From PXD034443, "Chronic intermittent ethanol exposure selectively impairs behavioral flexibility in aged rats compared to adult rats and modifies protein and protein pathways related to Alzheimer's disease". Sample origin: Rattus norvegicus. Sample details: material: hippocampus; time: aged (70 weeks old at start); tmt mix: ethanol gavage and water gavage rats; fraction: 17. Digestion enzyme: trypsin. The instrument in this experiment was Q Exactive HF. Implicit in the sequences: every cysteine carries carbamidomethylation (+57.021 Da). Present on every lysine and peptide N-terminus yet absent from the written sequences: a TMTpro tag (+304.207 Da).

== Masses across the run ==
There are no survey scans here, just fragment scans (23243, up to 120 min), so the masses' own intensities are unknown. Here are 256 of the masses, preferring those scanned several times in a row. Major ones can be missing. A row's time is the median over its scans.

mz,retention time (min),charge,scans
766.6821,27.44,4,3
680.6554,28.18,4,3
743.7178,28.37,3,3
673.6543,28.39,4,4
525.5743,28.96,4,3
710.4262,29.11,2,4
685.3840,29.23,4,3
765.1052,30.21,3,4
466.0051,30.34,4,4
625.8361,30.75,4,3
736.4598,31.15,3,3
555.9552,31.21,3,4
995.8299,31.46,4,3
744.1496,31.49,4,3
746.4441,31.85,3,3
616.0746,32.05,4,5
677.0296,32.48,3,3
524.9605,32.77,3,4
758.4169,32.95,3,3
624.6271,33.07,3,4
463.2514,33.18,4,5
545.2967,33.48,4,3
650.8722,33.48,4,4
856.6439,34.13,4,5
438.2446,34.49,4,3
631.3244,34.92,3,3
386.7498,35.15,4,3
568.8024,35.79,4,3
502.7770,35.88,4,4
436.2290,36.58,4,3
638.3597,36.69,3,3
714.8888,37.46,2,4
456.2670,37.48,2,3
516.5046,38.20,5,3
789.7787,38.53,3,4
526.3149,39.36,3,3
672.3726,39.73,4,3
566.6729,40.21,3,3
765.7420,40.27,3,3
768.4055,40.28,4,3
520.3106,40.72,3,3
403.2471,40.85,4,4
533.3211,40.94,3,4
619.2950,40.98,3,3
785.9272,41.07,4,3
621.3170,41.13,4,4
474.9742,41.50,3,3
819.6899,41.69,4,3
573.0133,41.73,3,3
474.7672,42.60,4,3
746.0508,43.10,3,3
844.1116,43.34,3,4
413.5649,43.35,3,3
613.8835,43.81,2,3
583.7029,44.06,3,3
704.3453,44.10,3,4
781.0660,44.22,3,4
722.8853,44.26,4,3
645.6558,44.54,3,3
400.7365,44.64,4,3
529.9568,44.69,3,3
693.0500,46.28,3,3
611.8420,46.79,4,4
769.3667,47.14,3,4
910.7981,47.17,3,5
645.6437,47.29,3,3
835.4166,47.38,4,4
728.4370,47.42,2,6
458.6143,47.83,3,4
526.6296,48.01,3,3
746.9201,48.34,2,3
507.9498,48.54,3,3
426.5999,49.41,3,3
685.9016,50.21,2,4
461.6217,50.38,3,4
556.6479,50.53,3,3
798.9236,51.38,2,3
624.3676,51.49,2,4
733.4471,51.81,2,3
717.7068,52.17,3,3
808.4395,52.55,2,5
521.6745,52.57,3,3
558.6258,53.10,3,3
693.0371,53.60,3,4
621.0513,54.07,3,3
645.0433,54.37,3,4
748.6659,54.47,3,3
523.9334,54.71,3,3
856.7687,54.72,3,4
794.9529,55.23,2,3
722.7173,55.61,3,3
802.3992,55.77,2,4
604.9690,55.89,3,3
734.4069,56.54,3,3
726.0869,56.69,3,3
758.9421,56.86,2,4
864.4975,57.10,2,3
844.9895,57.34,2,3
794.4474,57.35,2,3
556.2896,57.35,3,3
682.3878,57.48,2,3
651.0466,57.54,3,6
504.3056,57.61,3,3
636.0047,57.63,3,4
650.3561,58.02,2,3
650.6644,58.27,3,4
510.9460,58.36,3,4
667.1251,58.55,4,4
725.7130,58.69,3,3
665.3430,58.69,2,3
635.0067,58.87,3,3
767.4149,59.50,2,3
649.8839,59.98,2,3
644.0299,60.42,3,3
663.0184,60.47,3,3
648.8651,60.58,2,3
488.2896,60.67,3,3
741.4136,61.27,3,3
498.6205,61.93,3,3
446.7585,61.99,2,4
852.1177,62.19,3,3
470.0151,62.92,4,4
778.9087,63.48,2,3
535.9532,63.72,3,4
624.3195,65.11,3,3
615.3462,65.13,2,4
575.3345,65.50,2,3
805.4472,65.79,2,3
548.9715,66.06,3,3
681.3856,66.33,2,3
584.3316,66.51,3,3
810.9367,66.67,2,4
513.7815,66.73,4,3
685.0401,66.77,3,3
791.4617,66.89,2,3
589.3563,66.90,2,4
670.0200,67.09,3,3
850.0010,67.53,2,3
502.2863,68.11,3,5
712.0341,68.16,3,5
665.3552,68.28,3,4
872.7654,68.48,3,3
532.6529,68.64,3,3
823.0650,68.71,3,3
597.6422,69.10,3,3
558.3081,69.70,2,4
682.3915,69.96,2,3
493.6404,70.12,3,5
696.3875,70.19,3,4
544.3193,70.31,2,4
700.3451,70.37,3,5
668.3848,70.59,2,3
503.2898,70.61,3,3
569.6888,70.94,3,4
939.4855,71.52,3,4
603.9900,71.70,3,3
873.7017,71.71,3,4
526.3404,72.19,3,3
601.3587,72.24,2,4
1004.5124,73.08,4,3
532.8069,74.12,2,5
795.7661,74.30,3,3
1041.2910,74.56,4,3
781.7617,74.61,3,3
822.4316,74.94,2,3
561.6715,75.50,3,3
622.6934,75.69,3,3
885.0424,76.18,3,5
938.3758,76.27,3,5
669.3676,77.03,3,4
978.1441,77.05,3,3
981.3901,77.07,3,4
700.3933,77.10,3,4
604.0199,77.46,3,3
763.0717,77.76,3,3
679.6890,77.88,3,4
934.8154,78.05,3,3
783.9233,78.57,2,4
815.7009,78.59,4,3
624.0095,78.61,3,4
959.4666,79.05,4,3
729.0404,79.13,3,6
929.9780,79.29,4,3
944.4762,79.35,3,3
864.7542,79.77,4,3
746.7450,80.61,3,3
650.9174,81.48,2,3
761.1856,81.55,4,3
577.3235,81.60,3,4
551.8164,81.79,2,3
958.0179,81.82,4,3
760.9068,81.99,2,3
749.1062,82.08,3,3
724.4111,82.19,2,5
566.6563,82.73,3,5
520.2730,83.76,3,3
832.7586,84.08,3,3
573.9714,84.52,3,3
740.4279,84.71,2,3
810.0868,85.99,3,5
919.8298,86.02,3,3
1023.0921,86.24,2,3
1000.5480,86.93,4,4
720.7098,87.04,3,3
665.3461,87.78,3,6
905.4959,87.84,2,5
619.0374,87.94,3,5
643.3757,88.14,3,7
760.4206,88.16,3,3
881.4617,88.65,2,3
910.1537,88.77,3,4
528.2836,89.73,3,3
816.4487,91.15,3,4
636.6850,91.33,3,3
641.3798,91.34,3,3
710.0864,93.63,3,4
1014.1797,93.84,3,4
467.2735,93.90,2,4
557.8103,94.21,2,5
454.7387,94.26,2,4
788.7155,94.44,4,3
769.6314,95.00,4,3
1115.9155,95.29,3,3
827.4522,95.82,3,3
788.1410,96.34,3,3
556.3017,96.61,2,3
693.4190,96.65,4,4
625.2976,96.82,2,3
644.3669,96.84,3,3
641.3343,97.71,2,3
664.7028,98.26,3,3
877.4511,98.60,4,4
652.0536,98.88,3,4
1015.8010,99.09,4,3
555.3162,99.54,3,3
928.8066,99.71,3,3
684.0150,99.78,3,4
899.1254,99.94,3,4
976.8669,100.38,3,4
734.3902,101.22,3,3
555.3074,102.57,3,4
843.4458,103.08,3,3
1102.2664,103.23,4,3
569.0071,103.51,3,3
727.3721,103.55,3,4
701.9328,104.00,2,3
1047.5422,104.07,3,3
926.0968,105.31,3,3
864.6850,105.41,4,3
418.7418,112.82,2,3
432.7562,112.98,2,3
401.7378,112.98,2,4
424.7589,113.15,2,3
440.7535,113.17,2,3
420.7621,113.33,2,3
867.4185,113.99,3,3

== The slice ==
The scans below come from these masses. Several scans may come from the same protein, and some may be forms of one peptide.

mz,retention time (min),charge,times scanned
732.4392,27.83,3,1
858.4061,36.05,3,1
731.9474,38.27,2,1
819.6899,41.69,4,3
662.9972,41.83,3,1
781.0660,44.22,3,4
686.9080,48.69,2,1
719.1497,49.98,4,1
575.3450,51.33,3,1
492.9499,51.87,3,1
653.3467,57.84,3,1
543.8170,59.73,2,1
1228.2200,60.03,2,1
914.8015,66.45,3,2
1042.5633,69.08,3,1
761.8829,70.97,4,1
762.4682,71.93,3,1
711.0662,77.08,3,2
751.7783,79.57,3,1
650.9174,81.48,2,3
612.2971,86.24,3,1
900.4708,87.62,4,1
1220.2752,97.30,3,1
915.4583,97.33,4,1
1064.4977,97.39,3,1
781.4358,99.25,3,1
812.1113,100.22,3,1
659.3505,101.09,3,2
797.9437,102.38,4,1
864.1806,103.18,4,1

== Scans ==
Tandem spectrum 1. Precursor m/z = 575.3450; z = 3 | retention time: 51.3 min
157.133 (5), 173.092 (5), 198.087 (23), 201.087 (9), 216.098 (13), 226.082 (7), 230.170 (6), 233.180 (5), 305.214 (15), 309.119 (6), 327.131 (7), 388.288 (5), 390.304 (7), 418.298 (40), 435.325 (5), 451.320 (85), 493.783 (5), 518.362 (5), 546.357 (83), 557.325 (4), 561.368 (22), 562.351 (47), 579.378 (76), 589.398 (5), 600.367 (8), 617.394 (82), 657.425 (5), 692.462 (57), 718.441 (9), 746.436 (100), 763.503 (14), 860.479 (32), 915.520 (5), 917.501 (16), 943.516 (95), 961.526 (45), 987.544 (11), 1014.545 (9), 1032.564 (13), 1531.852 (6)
Suggested sequence: LQAENTALQK - 0.99
Fragment matches: y1 (451.320); y2 (579.378); y3 (692.462); y4 (763.503); b1 (418.298); b2 (546.357); b3 (617.394); b4 (746.436); b5 (860.479); b6 (961.526); b7 (1032.564); y2-H2O (561.368); y2-NH3 (562.351); b3-NH3 (600.367); b6-H2O (943.516); b7-H2O (1014.545); a1 (390.304); a2 (518.362); a3 (589.398); a4 (718.441); int TA (173.092); int NT-H2O (198.087); int AE (201.087); int NT (216.098); tag ion (305.214)

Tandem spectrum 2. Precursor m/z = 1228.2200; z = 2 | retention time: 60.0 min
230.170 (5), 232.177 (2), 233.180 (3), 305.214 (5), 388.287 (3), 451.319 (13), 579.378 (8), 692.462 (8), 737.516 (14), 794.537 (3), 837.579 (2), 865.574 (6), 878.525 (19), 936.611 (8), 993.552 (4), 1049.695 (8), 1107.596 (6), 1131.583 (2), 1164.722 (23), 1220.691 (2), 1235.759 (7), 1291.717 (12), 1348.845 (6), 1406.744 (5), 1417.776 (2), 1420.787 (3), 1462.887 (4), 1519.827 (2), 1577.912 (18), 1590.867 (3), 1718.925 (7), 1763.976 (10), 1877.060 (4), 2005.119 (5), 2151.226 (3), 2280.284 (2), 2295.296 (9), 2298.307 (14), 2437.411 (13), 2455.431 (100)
Suggested sequence: KGAAIDALNDGELQK - 0.99
Fragment matches: y1 (451.319); y2 (579.378); y3 (692.462); y5 (878.525); y6 (993.552); y7 (1107.596); y9 (1291.717); y10 (1406.744); y11 (1519.827); y12 (1590.867); y14 (1718.925); b1 (737.516); b2 (794.537); b3 (865.574); b4 (936.611); b5 (1049.695); b6 (1164.722); b7 (1235.759); b8 (1348.845); b9 (1462.887); b10 (1577.912); b12 (1763.976); b13 (1877.060); b14 (2005.119); a3 (837.579); prec (2455.431); tag ion (305.214)

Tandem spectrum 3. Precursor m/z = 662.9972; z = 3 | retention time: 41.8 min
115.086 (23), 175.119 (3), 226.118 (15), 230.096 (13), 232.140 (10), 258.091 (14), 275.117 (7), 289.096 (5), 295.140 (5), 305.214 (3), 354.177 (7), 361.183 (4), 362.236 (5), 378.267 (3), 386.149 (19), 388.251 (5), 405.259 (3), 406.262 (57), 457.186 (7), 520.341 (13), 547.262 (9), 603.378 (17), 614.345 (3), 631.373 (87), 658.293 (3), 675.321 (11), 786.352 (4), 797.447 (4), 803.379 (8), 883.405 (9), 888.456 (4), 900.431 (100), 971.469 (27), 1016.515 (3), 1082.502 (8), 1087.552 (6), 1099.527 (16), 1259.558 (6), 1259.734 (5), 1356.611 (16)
Suggested sequence: TPQPCQAPQQWEGR - 0.99
Fragment matches: y1 (175.119); y2 (232.140); y3 (361.183); y4 (547.262); y5 (675.321); y6 (803.379); y7 (900.431); y8 (971.469); y9 (1099.527); y10 (1259.558); y11 (1356.611); b1 (406.262); b3 (631.373); b5 (888.456); b6 (1016.515); b7 (1087.552); y5-NH3 (658.293); y6-NH3 (786.352); y7-NH3 (883.405); y9-NH3 (1082.502); b3-NH3 (614.345); a1 (378.267); a3 (603.378); int PQ (226.118); int PC-CO (230.096); int PC (258.091); int CQ (289.096); int PQQ (354.177); int QPC (386.149); int PCQA (457.186); tag ion (305.214)

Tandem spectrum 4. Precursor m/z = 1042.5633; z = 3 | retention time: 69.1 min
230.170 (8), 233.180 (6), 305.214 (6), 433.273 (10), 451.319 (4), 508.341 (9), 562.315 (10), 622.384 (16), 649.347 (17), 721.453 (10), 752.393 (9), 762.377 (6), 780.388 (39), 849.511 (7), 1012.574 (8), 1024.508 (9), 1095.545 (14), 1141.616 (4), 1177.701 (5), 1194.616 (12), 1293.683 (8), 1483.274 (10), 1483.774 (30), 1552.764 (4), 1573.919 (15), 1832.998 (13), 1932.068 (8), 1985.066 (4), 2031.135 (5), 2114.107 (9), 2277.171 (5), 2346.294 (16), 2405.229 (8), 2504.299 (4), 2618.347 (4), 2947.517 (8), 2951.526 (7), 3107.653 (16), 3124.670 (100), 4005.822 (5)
Suggested sequence: QESMPFAVVGSDKEYQVNGK - 0.99
Fragment matches: y1 (451.319); y2 (508.341); y3 (622.384); y4 (721.453); y5 (849.511); y6 (1012.574); y7 (1141.616); y8 (1573.919); y11 (1832.998); y12 (1932.068); y13 (2031.135); y16 (2346.294); b1 (433.273); b2 (562.315); b3 (649.347); b4 (780.388); b6 (1024.508); b7 (1095.545); b8 (1194.616); b9 (1293.683); b12 (1552.764); b13 (1985.066); b14 (2114.107); b15 (2277.171); b16 (2405.229); b17 (2504.299); b18 (2618.347); b4-H2O (762.377); a4 (752.393); tag ion (305.214)

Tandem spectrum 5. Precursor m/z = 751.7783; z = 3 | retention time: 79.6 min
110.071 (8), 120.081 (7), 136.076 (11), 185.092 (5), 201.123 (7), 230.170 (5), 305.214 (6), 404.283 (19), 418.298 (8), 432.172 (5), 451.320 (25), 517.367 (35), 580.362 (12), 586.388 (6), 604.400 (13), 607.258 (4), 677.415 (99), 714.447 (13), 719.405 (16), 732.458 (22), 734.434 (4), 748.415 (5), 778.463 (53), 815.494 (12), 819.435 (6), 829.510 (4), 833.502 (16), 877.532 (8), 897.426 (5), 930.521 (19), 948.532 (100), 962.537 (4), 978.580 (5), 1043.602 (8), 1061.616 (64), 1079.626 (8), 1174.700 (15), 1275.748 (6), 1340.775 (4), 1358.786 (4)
Suggested sequence: VISQTN[Deamidated]LITTVTPEK - 0.99
Fragment matches: y1 (451.320); y2 (580.362); y3 (677.415); y4 (778.463); y5 (877.532); y6 (978.580); y7 (1079.626); b1 (404.283); b2 (517.367); b3 (604.400); b4 (732.458); b5 (833.502); b6 (948.532); b7 (1061.616); b8 (1174.700); b9 (1275.748); b3-H2O (586.388); b4-H2O (714.447); b5-H2O (815.494); b6-H2O (930.521); b7-H2O (1043.602); b10-H2O (1358.786); int IS (201.123); int SQTN[Deamidated] (432.172); tag ion (305.214)

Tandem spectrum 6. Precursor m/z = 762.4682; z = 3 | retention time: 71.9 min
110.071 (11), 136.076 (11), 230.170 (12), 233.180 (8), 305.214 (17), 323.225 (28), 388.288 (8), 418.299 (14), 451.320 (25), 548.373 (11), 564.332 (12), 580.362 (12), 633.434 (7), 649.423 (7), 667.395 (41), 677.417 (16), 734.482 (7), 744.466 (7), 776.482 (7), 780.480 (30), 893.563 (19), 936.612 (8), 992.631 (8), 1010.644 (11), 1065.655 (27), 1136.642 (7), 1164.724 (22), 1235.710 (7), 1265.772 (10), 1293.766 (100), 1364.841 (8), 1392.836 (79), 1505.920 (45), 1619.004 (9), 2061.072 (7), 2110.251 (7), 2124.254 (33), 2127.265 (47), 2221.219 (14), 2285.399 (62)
Suggested sequence: KAQEVEVLLSEK - 0.99
Fragment matches: y1 (451.320); y2 (580.362); y3 (667.395); y4 (780.480); y5 (893.563); y6 (992.631); b3 (936.612); b4 (1065.655); b5 (1164.724); b6 (1293.766); b7 (1392.836); b8 (1505.920); b9 (1619.004); a6 (1265.772); a7 (1364.841); prec (2285.399); tag ion (305.214)

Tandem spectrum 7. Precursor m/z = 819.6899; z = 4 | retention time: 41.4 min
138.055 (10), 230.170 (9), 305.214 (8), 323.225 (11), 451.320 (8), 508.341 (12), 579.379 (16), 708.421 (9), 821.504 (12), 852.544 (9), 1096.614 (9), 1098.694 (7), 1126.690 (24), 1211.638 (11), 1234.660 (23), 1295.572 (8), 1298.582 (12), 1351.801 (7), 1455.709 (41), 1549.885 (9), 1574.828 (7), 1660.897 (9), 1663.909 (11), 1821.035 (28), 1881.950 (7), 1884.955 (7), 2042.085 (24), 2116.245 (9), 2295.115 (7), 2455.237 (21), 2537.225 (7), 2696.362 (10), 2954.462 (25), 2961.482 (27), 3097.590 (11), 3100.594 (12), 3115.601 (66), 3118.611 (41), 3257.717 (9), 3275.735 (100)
Suggested sequence: KDEDDEN[Deamidated]GPKPNSDLEAGK - 0.98
Fragment matches: y1 (451.320); y2 (508.341); y3 (579.379); y4 (708.421); y5 (821.504); y9 (1234.660); y12 (1821.035); b2 (852.544); b4 (1096.614); b5 (1211.638); b7 (1455.709); b10 (2042.085); b14 (2455.237); prec (3275.735); tag ion (305.214)

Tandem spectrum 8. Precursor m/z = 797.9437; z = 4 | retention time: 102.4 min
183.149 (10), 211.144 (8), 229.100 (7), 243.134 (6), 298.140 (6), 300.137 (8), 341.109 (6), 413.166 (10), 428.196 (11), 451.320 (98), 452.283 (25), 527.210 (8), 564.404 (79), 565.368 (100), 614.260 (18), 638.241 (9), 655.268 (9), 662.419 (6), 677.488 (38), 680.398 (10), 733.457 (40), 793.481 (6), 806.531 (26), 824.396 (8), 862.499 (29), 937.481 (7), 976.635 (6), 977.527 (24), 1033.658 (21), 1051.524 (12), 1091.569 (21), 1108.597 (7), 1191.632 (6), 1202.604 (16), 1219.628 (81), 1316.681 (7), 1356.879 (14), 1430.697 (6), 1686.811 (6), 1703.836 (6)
Suggested sequence: FLPAEDNQPMAQGEPLLGGLELIK - 0.99
Fragment matches: y1 (451.320); y2 (564.404); y3 (677.488); y4 (806.531); y6 (976.635); y7 (1033.658); y10 (1356.879); b1 (452.283); b2 (565.368); b3 (662.419); b4 (733.457); b5 (862.499); b6 (977.527); b7 (1091.569); b8 (1219.628); b9 (1316.681); b13 (1703.836); b8-NH3 (1202.604); b10-NH3 (1430.697); b13-NH3 (1686.811); a8 (1191.632); int LP-CO (183.149); int LP (211.144); int PM (229.100); int LE (243.134); int PAE (298.140); int PMA (300.137); int PAED (413.166); int QPMA (428.196); int PAEDN (527.210); int PMAQGE (614.260); int PAEDNQ (655.268)

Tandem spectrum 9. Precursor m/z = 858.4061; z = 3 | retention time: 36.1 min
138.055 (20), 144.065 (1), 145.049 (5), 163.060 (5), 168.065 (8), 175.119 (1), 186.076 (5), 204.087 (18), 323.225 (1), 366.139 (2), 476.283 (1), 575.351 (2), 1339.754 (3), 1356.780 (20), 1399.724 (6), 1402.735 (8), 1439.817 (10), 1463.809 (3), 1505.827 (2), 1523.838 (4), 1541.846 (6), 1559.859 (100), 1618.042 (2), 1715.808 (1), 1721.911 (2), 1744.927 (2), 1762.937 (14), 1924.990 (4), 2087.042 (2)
Suggested sequence: N[Glycan:HexNAc2Hex5]YTVVLSTR - 0.90
Fragment matches: y1 (175.119); y4 (476.283); y5 (575.351); ox HexNAc fragment (138.055); ox HexNAc fragment (144.065); ox HexNAc-2H2O (168.065); ox HexNAc-H2O (186.076); ox HexNAc (204.087); ox HexHexNAc (366.139); Y0 (1356.780); Y1 (1559.859); Y2 (1762.937); Y3 (1924.990); Y4 (2087.042)

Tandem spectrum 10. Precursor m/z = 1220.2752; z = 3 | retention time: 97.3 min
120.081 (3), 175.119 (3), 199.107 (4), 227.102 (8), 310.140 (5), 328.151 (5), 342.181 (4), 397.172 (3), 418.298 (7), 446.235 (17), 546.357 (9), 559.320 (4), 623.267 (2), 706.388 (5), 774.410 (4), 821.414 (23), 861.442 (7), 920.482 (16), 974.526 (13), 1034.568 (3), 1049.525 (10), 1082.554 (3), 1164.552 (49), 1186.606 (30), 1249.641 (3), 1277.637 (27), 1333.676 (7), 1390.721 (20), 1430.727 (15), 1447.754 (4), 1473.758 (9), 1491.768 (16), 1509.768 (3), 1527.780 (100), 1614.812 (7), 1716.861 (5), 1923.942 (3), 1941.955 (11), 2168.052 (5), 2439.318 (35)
Suggested sequence: LQCDVEDIITPEPETSPPFPDLSSQLPSSR - 0.99
Fragment matches: y1 (175.119); y4 (446.235); y5 (559.320); y7 (774.410); y8 (861.442); y9 (974.526); y11 (1186.606); y12 (1333.676); y13 (1430.727); y14 (1527.780); y15 (1614.812); y18 (1941.955); y20 (2168.052); b1 (418.298); b2 (546.357); b3 (706.388); b4 (821.414); b5 (920.482); b6 (1049.525); b7 (1164.552); b8 (1277.637); b9 (1390.721); b10 (1491.768); y14-H2O (1509.768); y18-H2O (1923.942); b10-H2O (1473.758); a8 (1249.641); int TP (199.107); int PE (227.102); int TPE-H2O (310.140); int TPE (328.151); int PPF (342.181); imm. F (120.081)

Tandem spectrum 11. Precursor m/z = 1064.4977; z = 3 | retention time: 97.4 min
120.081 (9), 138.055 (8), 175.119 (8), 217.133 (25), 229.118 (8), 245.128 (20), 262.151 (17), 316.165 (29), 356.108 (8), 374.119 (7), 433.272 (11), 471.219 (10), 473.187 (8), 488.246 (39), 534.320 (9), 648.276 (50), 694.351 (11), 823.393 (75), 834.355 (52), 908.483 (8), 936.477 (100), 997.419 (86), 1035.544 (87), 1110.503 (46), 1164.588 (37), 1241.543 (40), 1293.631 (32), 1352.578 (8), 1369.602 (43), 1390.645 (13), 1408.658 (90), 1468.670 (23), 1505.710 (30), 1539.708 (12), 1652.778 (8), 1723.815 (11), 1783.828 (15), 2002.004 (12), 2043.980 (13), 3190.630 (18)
Suggested sequence: QTCEIVEEDPFAVQMIYWCPESR - 0.99
Fragment matches: y1 (175.119); y2 (262.151); y4 (488.246); y5 (648.276); y6 (834.355); y7 (997.419); y8 (1110.503); y9 (1241.543); y10 (1369.602); y11 (1468.670); y12 (1539.708); y14 (1783.828); b1 (433.272); b2 (534.320); b3 (694.351); b4 (823.393); b5 (936.477); b6 (1035.544); b7 (1164.588); b8 (1293.631); b9 (1408.658); b10 (1505.710); b11 (1652.778); b12 (1723.815); y4-NH3 (471.219); y10-NH3 (1352.578); b9-H2O (1390.645); a5 (908.483); int PF-CO (217.133); int VE (229.118); int PF (245.128); int PFA (316.165); int EED-H2O (356.108); int EED (374.119); int VEED (473.187); imm. F (120.081)

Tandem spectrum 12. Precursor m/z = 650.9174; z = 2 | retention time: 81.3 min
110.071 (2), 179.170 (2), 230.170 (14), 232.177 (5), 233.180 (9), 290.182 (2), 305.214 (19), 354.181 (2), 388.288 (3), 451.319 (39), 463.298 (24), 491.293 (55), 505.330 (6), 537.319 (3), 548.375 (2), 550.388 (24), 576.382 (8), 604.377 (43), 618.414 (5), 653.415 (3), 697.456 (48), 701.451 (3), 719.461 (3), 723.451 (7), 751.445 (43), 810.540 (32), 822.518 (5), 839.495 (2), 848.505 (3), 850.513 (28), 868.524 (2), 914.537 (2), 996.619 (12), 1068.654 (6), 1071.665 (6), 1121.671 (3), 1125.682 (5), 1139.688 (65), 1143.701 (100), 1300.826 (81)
Suggested sequence: not identified

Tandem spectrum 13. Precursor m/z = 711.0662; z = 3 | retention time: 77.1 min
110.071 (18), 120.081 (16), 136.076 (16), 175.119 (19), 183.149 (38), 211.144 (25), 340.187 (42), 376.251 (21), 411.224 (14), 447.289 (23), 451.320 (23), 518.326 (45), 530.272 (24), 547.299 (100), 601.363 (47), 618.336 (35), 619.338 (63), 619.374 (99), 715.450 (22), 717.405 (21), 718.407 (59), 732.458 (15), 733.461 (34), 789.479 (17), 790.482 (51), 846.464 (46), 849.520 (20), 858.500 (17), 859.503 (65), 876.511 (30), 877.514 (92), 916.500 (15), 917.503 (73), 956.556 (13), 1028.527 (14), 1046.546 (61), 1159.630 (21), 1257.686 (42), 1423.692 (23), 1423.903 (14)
Suggested sequence: AAATLGSPLEAQVAPGFAR - 0.99
Fragment matches: y1 (175.119); y5 (547.299); y6 (618.336); y7 (717.405); y9 (916.500); b1 (376.251); b2 (447.289); b3 (518.326); b4 (619.374); b5 (732.458); b6 (789.479); b7 (876.511); y5-NH3 (530.272); y12-H2O²⁺ (619.338); b4-H2O (601.363); b7-H2O (858.500); int PL-CO (183.149); int PL (211.144); int PLE (340.187); int PLEA (411.224); imm. F (120.081)

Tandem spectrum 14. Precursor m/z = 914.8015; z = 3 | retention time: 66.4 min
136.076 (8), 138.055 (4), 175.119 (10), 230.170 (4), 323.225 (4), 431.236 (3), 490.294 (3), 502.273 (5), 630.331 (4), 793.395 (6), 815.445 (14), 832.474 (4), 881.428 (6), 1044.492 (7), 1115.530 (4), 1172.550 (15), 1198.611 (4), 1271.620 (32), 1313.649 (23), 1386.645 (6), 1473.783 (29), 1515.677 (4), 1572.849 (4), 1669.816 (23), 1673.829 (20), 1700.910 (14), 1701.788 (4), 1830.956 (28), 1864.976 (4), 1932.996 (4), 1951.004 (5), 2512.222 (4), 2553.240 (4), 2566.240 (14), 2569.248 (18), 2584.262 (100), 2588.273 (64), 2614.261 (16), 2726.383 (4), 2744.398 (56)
Suggested sequence: GQWRPLSVEDVGAYSYQAGAAGR - 0.90
Fragment matches: y1 (175.119); y5 (431.236); y6 (502.273); y7 (630.331); y8 (793.395); b2 (490.294); b4 (832.474); b4-NH3 (815.445); imm. Y (136.076)

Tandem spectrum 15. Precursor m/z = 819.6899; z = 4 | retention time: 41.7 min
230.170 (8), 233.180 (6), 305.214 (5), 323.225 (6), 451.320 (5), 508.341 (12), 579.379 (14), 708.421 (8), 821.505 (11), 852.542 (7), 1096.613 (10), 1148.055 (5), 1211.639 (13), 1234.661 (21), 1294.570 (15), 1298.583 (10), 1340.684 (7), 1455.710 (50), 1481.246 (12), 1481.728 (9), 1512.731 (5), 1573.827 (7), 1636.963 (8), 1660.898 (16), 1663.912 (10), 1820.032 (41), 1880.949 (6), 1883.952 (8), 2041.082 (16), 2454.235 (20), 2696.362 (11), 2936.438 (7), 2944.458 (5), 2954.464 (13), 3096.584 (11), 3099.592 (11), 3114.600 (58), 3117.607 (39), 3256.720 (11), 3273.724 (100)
Same precursor as scan 7 and at about the same time. Recurring here: that scan's b5, b7, y1, y2, y3, y4, y5 and y9.
Suggested sequence: KDEDDEN[Deamidated]GPKPNSDLEAGK - 0.99
Fragment matches: y1 (451.320); y2 (508.341); y3 (579.379); y4 (708.421); y5 (821.505); y9 (1234.661); b2 (852.542); b4 (1096.613); b5 (1211.639); b6 (1340.684); b7 (1455.710); b8 (1512.731); tag ion (305.214)

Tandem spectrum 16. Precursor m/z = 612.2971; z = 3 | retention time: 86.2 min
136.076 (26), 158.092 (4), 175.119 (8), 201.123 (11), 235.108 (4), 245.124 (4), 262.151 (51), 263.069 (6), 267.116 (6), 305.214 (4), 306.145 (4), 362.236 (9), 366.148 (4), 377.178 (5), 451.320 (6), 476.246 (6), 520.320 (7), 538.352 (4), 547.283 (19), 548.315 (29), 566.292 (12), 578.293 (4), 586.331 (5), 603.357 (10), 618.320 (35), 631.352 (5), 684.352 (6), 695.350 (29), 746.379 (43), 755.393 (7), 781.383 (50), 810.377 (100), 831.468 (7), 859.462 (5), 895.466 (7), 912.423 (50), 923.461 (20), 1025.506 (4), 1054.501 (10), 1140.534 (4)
Suggested sequence: GWM[Oxidation]DIMYAAVDSR - 0.99
Fragment matches: y1 (175.119); y2 (262.151); y3 (377.178); y4 (476.246); y5 (547.283); y6 (618.320); y7 (781.383); y8 (912.423); y9 (1025.506); y10 (1140.534); b1 (362.236); b2 (548.315); b3 (695.350); b4 (810.377); b5 (923.461); b6 (1054.501); y1-NH3 (158.092); y2-NH3 (245.124); b3-CH4SO (631.352); b4-CH4SO (746.379); b5-CH4SO (859.462); a2 (520.320); a5 (895.466); int YA (235.108); int M[Oxidation]D (263.069); int YAA (306.145); int MYA (366.148); imm. Y (136.076); tag ion (305.214)

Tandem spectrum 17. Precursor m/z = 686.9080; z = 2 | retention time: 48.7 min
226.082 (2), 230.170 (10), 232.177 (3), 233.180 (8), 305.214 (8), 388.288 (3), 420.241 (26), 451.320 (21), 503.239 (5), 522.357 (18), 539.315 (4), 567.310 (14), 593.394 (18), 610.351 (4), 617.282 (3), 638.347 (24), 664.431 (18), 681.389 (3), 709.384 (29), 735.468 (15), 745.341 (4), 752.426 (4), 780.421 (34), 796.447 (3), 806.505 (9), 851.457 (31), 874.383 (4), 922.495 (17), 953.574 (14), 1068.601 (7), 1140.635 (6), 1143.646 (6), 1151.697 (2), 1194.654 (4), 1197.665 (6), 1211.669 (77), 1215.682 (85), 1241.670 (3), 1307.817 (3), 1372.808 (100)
Suggested sequence: DFAAAAAK - 0.99
Fragment matches: y1 (451.320); y2 (522.357); y3 (593.394); y4 (664.431); y5 (735.468); y6 (806.505); y7 (953.574); b1 (420.241); b2 (567.310); b3 (638.347); b4 (709.384); b5 (780.421); b6 (851.457); b7 (922.495); a2 (539.315); a3 (610.351); a4 (681.389); a5 (752.426); prec (1372.808); tag ion (305.214)

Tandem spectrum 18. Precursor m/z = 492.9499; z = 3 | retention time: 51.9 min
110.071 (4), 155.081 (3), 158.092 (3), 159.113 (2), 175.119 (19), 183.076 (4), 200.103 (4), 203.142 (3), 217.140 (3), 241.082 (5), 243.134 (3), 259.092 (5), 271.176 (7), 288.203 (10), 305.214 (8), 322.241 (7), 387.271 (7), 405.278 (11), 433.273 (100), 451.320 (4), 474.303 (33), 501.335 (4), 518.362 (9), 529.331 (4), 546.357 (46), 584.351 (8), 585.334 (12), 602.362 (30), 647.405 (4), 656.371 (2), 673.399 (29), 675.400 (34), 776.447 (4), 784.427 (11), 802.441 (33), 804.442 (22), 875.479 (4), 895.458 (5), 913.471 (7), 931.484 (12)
Suggested sequence: QIEEAQSVLR - 0.99
Fragment matches: y1 (175.119); y2 (288.203); y3 (387.271); y4 (474.303); y5 (602.362); y6 (673.399); y7 (802.441); y8 (931.484); b1 (433.273); b2 (546.357); b3 (675.400); b4 (804.442); b5 (875.479); y1-NH3 (158.092); y2-NH3 (271.176); y5-H2O (584.351); y5-NH3 (585.334); y6-NH3 (656.371); y7-H2O (784.427); y8-H2O (913.471); b2-NH3 (529.331); a1 (405.278); a2 (518.362); a3 (647.405); a4 (776.447); int AQ (200.103); int EE-H2O (241.082); int IE (243.134); int EE (259.092); tag ion (305.214)

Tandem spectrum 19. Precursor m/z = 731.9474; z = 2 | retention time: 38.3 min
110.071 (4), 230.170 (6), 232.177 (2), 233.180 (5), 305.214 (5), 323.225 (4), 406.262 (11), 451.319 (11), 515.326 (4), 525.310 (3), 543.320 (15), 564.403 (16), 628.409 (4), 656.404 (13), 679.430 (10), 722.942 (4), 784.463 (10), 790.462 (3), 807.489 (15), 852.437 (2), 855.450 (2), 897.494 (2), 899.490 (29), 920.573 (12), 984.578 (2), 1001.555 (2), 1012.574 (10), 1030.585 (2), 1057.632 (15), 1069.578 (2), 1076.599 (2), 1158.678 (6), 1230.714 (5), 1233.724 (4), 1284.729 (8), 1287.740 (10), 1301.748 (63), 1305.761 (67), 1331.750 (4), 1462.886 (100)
Suggested sequence: THLQDLK - 0.99
Fragment matches: y1 (451.319); y2 (564.403); y3 (679.430); y4 (807.489); y5 (920.573); y6 (1057.632); b1 (406.262); b2 (543.320); b3 (656.404); b4 (784.463); b5 (899.490); b6 (1012.574); y4-NH3 (790.462); b2-H2O (525.310); a2 (515.326); a3 (628.409); a6 (984.578); prec-H2O²⁺ (722.942); prec (1462.886); imm. H (110.071); tag ion (305.214)

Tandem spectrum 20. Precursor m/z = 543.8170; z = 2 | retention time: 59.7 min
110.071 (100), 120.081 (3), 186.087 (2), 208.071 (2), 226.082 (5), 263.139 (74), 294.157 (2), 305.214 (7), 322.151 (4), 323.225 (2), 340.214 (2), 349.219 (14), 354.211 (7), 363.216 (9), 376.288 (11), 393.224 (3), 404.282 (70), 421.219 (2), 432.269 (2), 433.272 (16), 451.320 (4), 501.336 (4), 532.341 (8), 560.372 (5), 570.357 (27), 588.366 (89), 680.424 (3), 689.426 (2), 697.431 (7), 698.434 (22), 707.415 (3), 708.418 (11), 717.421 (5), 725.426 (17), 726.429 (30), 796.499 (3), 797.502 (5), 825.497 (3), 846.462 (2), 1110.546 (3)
Suggested sequence: VPSHVPF - 0.90
Fragment matches: y2 (263.139); b1 (404.282); b2 (501.336); b3 (588.366); b4 (725.426); b4²⁺ (363.216); b3-H2O (570.357); b4-H2O (707.415); b4-H2O²⁺ (354.211); a1 (376.288); a3 (560.372); a4 (697.431); int PSH (322.151); int PSHV (421.219); imm. H (110.071); imm. F (120.081); tag ion (305.214)

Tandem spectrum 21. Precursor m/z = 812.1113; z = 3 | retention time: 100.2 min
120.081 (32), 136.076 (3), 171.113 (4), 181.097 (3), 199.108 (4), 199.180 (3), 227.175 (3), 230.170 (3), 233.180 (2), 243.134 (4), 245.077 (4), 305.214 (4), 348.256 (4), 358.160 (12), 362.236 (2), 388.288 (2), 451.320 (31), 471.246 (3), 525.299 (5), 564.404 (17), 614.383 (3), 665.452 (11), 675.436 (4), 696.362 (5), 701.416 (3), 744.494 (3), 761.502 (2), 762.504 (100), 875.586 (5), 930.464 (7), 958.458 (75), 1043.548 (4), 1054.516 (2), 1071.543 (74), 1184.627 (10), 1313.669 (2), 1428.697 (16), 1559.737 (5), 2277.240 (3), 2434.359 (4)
Suggested sequence: GYGNDFLIEDMIPTLK - 0.99
Fragment matches: y1 (451.320); y2 (564.404); y3 (665.452); y4 (762.504); y5 (875.586); b1 (362.236); b2 (525.299); b4 (696.362); b6 (958.458); b7 (1071.543); b8 (1184.627); b9 (1313.669); b10 (1428.697); b11 (1559.737); y4-H2O (744.494); b7-NH3 (1054.516); a6 (930.464); a7 (1043.548); int PT-CO (171.113); int PT-H2O (181.097); int PT (199.108); int LI-CO (199.180); int LI (227.175); int IE (243.134); int ED (245.077); int IED (358.160); int LIED (471.246); imm. F (120.081); imm. Y (136.076); tag ion (305.214)

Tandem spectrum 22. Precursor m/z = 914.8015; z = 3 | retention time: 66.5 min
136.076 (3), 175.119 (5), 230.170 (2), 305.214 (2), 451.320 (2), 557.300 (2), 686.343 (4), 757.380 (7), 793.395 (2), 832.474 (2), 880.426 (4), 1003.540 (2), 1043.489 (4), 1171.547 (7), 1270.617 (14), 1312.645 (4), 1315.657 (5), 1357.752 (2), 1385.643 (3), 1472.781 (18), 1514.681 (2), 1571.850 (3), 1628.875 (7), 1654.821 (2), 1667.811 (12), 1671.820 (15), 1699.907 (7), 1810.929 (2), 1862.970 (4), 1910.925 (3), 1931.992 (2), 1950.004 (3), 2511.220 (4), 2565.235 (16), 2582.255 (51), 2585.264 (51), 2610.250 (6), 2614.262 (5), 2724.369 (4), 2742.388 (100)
Same precursor as scan 14 and at about the same time. Shared peaks include scan 14's b4, y1 and y8.
Suggested sequence: GQWRPLSVEDVGAYSYQAGAAGR - 0.99
Fragment matches: y1 (175.119); y8 (793.395); y9 (880.426); y10 (1043.489); y12 (1171.547); y13 (1270.617); y14 (1385.643); y15 (1514.681); y19 (1910.925); b4 (832.474); b9 (1357.752); b10 (1472.781); b11 (1571.850); b12 (1628.875); b13 (1699.907); b14 (1862.970); b15 (1950.004); b15-H2O (1931.992); prec (2742.388); imm. Y (136.076); tag ion (305.214)

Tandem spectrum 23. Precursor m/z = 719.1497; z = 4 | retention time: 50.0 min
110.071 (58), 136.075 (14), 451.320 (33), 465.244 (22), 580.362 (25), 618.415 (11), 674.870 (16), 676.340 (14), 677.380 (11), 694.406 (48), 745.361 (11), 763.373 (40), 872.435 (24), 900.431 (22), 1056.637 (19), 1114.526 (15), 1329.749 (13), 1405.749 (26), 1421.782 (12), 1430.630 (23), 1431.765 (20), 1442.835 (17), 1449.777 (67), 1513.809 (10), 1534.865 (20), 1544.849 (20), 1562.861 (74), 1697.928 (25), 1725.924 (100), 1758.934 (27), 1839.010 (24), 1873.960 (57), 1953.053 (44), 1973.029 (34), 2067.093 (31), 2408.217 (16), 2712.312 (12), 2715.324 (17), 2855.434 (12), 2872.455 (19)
Suggested sequence: unknown

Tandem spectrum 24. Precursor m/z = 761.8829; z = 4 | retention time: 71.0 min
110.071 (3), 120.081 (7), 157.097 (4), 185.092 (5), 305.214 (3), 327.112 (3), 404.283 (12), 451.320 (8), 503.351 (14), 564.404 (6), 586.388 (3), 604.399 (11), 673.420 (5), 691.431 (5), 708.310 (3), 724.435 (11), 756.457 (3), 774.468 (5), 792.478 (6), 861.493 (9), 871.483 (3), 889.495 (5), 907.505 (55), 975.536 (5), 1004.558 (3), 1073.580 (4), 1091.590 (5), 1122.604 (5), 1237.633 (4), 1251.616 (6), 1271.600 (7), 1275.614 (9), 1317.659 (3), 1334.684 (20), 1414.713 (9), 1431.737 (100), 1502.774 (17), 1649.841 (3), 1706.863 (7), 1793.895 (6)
Suggested sequence: VVTSTDPSCSGFAPPDFNHCLK - 0.99
Fragment matches: y1 (451.320); y2 (564.404); y3 (724.435); y4 (861.493); y5 (975.536); y6 (1122.604); y7 (1237.633); y8 (1334.684); y9 (1431.737); y10 (1502.774); y11 (1649.841); y12 (1706.863); y13 (1793.895); b1 (404.283); b2 (503.351); b3 (604.399); b4 (691.431); b5 (792.478); b6 (907.505); b7 (1004.558); b8 (1091.590); b9 (1251.616); y8-NH3 (1317.659); y9-NH3 (1414.713); b3-H2O (586.388); b4-H2O (673.420); b5-H2O (774.468); b6-H2O (889.495); b8-H2O (1073.580); int PS-CO (157.097); int PS (185.092); int PPDFNH (708.310); imm. H (110.071); imm. F (120.081); tag ion (305.214)

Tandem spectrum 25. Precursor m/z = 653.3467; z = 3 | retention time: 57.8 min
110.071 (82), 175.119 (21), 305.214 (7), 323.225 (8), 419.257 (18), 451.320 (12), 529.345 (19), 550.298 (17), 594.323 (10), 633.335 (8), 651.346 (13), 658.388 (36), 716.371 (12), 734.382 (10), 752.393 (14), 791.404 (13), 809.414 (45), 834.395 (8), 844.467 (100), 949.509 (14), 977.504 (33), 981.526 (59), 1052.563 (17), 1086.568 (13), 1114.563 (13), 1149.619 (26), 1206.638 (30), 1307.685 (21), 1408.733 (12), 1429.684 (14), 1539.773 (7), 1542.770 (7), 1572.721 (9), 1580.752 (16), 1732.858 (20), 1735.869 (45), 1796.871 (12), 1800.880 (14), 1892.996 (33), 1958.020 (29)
Suggested sequence: NMTTGPAHWELLQR - 0.99
Fragment matches: y1 (175.119); y4 (529.345); y5 (658.388); y6 (844.467); y7 (981.526); y8 (1052.563); y9 (1149.619); y10 (1206.638); y11 (1307.685); y12 (1408.733); y13 (1539.773); b1 (419.257); b2 (550.298); b3 (651.346); b4 (752.393); b5 (809.414); b7 (977.504); b8 (1114.563); b10 (1429.684); b11 (1542.770); b3-H2O (633.335); b4-H2O (734.382); b5-H2O (791.404); a7 (949.509); a8 (1086.568); prec (1958.020); imm. H (110.071); tag ion (305.214)

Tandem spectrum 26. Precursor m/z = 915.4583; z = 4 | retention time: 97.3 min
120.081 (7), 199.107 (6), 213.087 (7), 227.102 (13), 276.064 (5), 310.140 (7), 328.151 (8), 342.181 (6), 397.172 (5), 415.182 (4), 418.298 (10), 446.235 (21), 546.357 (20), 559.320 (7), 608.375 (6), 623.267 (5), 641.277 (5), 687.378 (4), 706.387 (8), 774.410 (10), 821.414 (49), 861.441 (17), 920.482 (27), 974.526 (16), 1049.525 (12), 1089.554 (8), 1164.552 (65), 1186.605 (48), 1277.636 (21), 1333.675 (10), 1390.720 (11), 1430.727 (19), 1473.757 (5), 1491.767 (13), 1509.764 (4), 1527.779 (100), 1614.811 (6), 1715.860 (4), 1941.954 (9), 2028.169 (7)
Same neutral mass as scan 10, in a different charge state and at about the same time. The peaks in common include that scan's y8, y9, y11, y12, y13, y14, y15 and y18.
Suggested sequence: LQCDVEDIITPEPETSPPFPDLSSQLPSSR - 0.99
Fragment matches: y4 (446.235); y5 (559.320); y6 (687.378); y7 (774.410); y8 (861.441); y9 (974.526); y10 (1089.554); y11 (1186.605); y12 (1333.675); y13 (1430.727); y14 (1527.779); y15 (1614.811); y16 (1715.860); y18 (1941.954); b1 (418.298); b2 (546.357); b3 (706.387); b4 (821.414); b5 (920.482); b6 (1049.525); b7 (1164.552); b8 (1277.636); b9 (1390.720); b10 (1491.767); y14-H2O (1509.764); b10-H2O (1473.757); int TP (199.107); int PD (213.087); int PE (227.102); int CD (276.064); int TPE-H2O (310.140); int TPE (328.151); int PPF (342.181); int PETS (415.182); int PEPETS (641.277); imm. F (120.081)

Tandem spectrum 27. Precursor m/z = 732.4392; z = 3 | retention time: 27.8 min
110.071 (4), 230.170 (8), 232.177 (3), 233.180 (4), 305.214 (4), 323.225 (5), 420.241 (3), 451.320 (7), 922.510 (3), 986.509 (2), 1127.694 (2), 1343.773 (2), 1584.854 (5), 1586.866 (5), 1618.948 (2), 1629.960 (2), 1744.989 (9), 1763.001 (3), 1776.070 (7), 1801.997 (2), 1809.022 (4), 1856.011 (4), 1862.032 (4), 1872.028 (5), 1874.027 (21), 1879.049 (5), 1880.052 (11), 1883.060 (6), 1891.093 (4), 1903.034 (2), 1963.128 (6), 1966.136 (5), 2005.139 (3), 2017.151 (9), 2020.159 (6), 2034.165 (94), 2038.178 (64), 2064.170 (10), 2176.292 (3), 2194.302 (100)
Suggested sequence: DKSEKEDK - 0.90
Fragment matches: y1 (451.320); y4 (1127.694); y6 (1343.773); y7 (1776.070); b1 (420.241); b6 (1629.960); b7 (1744.989); tag ion (305.214)

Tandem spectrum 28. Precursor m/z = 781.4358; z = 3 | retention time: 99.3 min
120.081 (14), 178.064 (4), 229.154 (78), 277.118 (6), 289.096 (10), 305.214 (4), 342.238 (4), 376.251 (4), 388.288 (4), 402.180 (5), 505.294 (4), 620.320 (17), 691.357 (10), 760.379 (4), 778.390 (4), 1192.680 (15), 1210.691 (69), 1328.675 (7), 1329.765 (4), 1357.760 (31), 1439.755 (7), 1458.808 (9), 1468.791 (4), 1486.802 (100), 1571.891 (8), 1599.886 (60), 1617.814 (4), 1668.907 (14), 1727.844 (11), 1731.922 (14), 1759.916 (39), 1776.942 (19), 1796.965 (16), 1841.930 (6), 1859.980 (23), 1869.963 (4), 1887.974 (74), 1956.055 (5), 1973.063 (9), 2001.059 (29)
Suggested sequence: unassigned

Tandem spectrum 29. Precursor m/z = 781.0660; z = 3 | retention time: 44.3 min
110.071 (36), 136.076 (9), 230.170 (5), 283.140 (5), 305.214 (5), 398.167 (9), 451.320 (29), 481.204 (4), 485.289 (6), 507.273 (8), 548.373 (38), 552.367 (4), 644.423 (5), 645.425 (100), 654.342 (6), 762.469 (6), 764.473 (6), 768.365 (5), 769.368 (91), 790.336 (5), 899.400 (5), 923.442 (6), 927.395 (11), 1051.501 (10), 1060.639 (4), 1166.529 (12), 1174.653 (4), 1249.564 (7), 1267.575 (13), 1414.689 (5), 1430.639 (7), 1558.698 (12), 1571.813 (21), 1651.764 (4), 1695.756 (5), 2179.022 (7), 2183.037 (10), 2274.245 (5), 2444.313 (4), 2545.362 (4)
Suggested sequence: SDFDPGQDTYQHPPK at M+1 - 0.90
Fragment matches: y1 (451.320); y2 (548.373); y3 (645.425); y7 (1174.653); y11 (1571.813); b2 (507.273); b3 (654.342); b4 (769.368); b6 (923.442); b7 (1051.501); b8 (1166.529); b9 (1267.575); b10 (1430.639); b11 (1558.698); b12 (1695.756); y4-H2O (764.473); b9-H2O (1249.564); int PGQ (283.140); int DPGQ (398.167); imm. H (110.071); imm. Y (136.076); tag ion (305.214)

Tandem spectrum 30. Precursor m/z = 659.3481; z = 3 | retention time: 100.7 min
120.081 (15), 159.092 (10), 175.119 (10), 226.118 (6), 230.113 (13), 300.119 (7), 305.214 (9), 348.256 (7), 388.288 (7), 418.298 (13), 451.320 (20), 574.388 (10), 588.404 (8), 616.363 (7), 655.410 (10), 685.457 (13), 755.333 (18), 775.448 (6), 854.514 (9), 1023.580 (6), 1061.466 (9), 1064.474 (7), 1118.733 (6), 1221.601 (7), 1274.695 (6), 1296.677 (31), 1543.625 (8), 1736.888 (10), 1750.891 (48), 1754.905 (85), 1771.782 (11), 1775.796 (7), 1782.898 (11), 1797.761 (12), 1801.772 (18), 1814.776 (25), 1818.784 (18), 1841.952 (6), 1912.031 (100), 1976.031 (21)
Suggested sequence: no peptide assigned

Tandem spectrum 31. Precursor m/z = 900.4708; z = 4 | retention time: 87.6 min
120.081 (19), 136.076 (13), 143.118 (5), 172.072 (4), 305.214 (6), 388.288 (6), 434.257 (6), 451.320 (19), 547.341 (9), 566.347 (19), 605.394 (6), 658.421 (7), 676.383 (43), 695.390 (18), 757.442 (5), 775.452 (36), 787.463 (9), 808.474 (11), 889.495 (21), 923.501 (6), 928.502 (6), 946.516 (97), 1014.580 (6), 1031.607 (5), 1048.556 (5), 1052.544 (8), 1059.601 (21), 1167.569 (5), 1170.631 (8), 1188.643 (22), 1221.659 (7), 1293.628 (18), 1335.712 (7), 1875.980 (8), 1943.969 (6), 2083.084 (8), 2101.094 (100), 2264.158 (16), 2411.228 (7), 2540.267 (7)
Suggested sequence: ELEVNGIEFYPQKEFDEDLEDK - 0.99
Fragment matches: y1 (451.320); y2 (566.347); y3 (695.390); y4 (808.474); y5 (923.501); y6 (1052.544); y7 (1167.569); y10 (1875.980); y12 (2101.094); y13 (2264.158); y14 (2411.228); y15 (2540.267); b1 (434.257); b2 (547.341); b3 (676.383); b4 (775.452); b5 (889.495); b6 (946.516); b7 (1059.601); b8 (1188.643); b9 (1335.712); y12-H2O (2083.084); b4-H2O (757.442); b6-H2O (928.502); b8-H2O (1170.631); a7 (1031.607); int NG (172.072); int PQK (658.421); int PQKE (787.463); imm. F (120.081); imm. Y (136.076); tag ion (305.214)

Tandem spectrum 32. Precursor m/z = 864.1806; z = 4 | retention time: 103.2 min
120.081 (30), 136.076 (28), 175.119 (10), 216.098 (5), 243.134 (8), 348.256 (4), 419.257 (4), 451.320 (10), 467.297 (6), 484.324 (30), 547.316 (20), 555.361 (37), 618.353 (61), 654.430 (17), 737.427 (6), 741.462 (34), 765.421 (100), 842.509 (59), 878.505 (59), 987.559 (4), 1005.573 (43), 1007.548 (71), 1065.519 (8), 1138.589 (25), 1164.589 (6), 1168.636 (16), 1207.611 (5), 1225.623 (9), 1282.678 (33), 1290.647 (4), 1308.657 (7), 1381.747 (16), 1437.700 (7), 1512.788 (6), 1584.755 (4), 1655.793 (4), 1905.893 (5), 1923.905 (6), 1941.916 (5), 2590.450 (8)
Suggested sequence: NQAFIEMSTEEAANTMVNYYTSVAPVLR - 0.99
Fragment matches: y1 (175.119); y4 (484.324); y5 (555.361); y6 (654.430); y7 (741.462); y8 (842.509); y9 (1005.573); y10 (1168.636); y11 (1282.678); y12 (1381.747); y13 (1512.788); b1 (419.257); b2 (547.316); b3 (618.353); b4 (765.421); b5 (878.505); b6 (1007.548); b7 (1138.589); b8 (1225.623); b11 (1584.755); b12 (1655.793); b15 (1941.916); y4-NH3 (467.297); y9-H2O (987.559); b8-H2O (1207.611); b9-H2O (1308.657); b10-H2O (1437.700); b15-H2O (1923.905); a4 (737.427); int NT (216.098); int IE (243.134); imm. F (120.081); imm. Y (136.076)

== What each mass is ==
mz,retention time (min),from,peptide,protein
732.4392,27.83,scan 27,DKSEKEDK,Scn2a
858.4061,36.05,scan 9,N[Glycan:HexNAc2Hex5]YTVVLSTR,Epdr1
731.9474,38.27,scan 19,THLQDLK,Septin3 (or a close relative)
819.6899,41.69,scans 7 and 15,KDEDDEN[Deamidated]GPKPNSDLEAGK,Scn2a
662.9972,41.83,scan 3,TPQPCQAPQQWEGR,Epdr1
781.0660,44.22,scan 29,SDFDPGQDTYQHPPK at M+1,Aco2
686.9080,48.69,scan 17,DFAAAAAK,Epb41l3
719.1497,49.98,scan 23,unlabelled,-
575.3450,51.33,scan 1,LQAENTALQK,Gripap1
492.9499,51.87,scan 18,QIEEAQSVLR,Slc22a17
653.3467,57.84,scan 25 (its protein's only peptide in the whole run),NMTTGPAHWELLQR,Nit2 (rests on one peptide)
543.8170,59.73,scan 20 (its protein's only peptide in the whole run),VPSHVPF,Aifm1 (rests on one peptide)
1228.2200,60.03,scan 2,KGAAIDALNDGELQK,St13
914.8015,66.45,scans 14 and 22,GQWRPLSVEDVGAYSYQAGAAGR,Begain
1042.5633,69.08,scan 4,QESMPFAVVGSDKEYQVNGK,Septin3
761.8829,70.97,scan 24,VVTSTDPSCSGFAPPDFNHCLK,Slc22a17
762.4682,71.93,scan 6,KAQEVEVLLSEK,Gripap1
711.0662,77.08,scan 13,AAATLGSPLEAQVAPGFAR,Begain
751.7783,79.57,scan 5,VISQTN[Deamidated]LITTVTPEK,Epb41l3
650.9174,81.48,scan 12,unlabelled,-
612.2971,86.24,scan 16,GWM[Oxidation]DIMYAAVDSR,Scn2a (or a close relative)
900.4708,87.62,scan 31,ELEVNGIEFYPQKEFDEDLEDK,Septin3
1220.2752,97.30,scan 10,LQCDVEDIITPEPETSPPFPDLSSQLPSSR,Stxbp5l
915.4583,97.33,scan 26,LQCDVEDIITPEPETSPPFPDLSSQLPSSR,Stxbp5l
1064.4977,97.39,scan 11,QTCEIVEEDPFAVQMIYWCPESR,Stxbp5l
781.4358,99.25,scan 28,unlabelled,-
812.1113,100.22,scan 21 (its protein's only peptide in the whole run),GYGNDFLIEDMIPTLK,Kcnq3 (rests on one peptide)
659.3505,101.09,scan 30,unlabelled,-
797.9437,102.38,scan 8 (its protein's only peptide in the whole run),FLPAEDNQPMAQGEPLLGGLELIK,Nos1ap (rests on one peptide)
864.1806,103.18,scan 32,NQAFIEMSTEEAANTMVNYYTSVAPVLR,Ptbp1

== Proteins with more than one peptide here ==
- Scans 1 and 6: 2 peptides of GRIP1-associated protein 1 (Gripap1, Q9JHZ4). These scans cover residues 64-75 and 136-145 of its 837 residues.
- Scans 3 and 9: 2 peptides of Mammalian ependymin-related protein 1 (Epdr1, Q5XII0). These scans cover residues 38-51 and 182-190 of its 224 residues.
- Scans 4, 19 and 31: 3 peptides of Neuronal-specific septin-3 (Septin3, Q9WU34). These scans cover residues 227-248, 256-275 and 307-313 of its 358 residues. 1 of the peptides could also come from a close relative.
- Scans 5 and 17: 2 peptides of Erythrocyte membrane protein band 4.1-like 3 (Epb41l3, A6KF70). These scans cover residues 71-78 and 479-493 of its 1105 residues.
- Scans 7, 15, 16 and 27: 3 peptides of Sodium channel protein type 2 subunit alpha (Scn2a, P04775). These scans cover residues 42-60, 1423-1435 and 1989-1996 of its 2005 residues. 1 of the peptides could also come from a close relative.
- Scans 10, 11 and 26: 2 peptides of Syntaxin binding protein 5L (Stxbp5l, D3ZU84). These scans cover residues 504-526 and 558-587 of its 1185 residues.
- Scans 13, 14 and 22: 2 peptides of Brain-enriched guanylate kinase-associated protein (Begain, O88881). These scans cover residues 370-388 and 432-454 of its 611 residues.
- Scans 18 and 24: 2 peptides of Solute carrier family 22 member 17 (Slc22a17, Q9P290). These scans cover residues 51-72 and 248-257 of its 520 residues.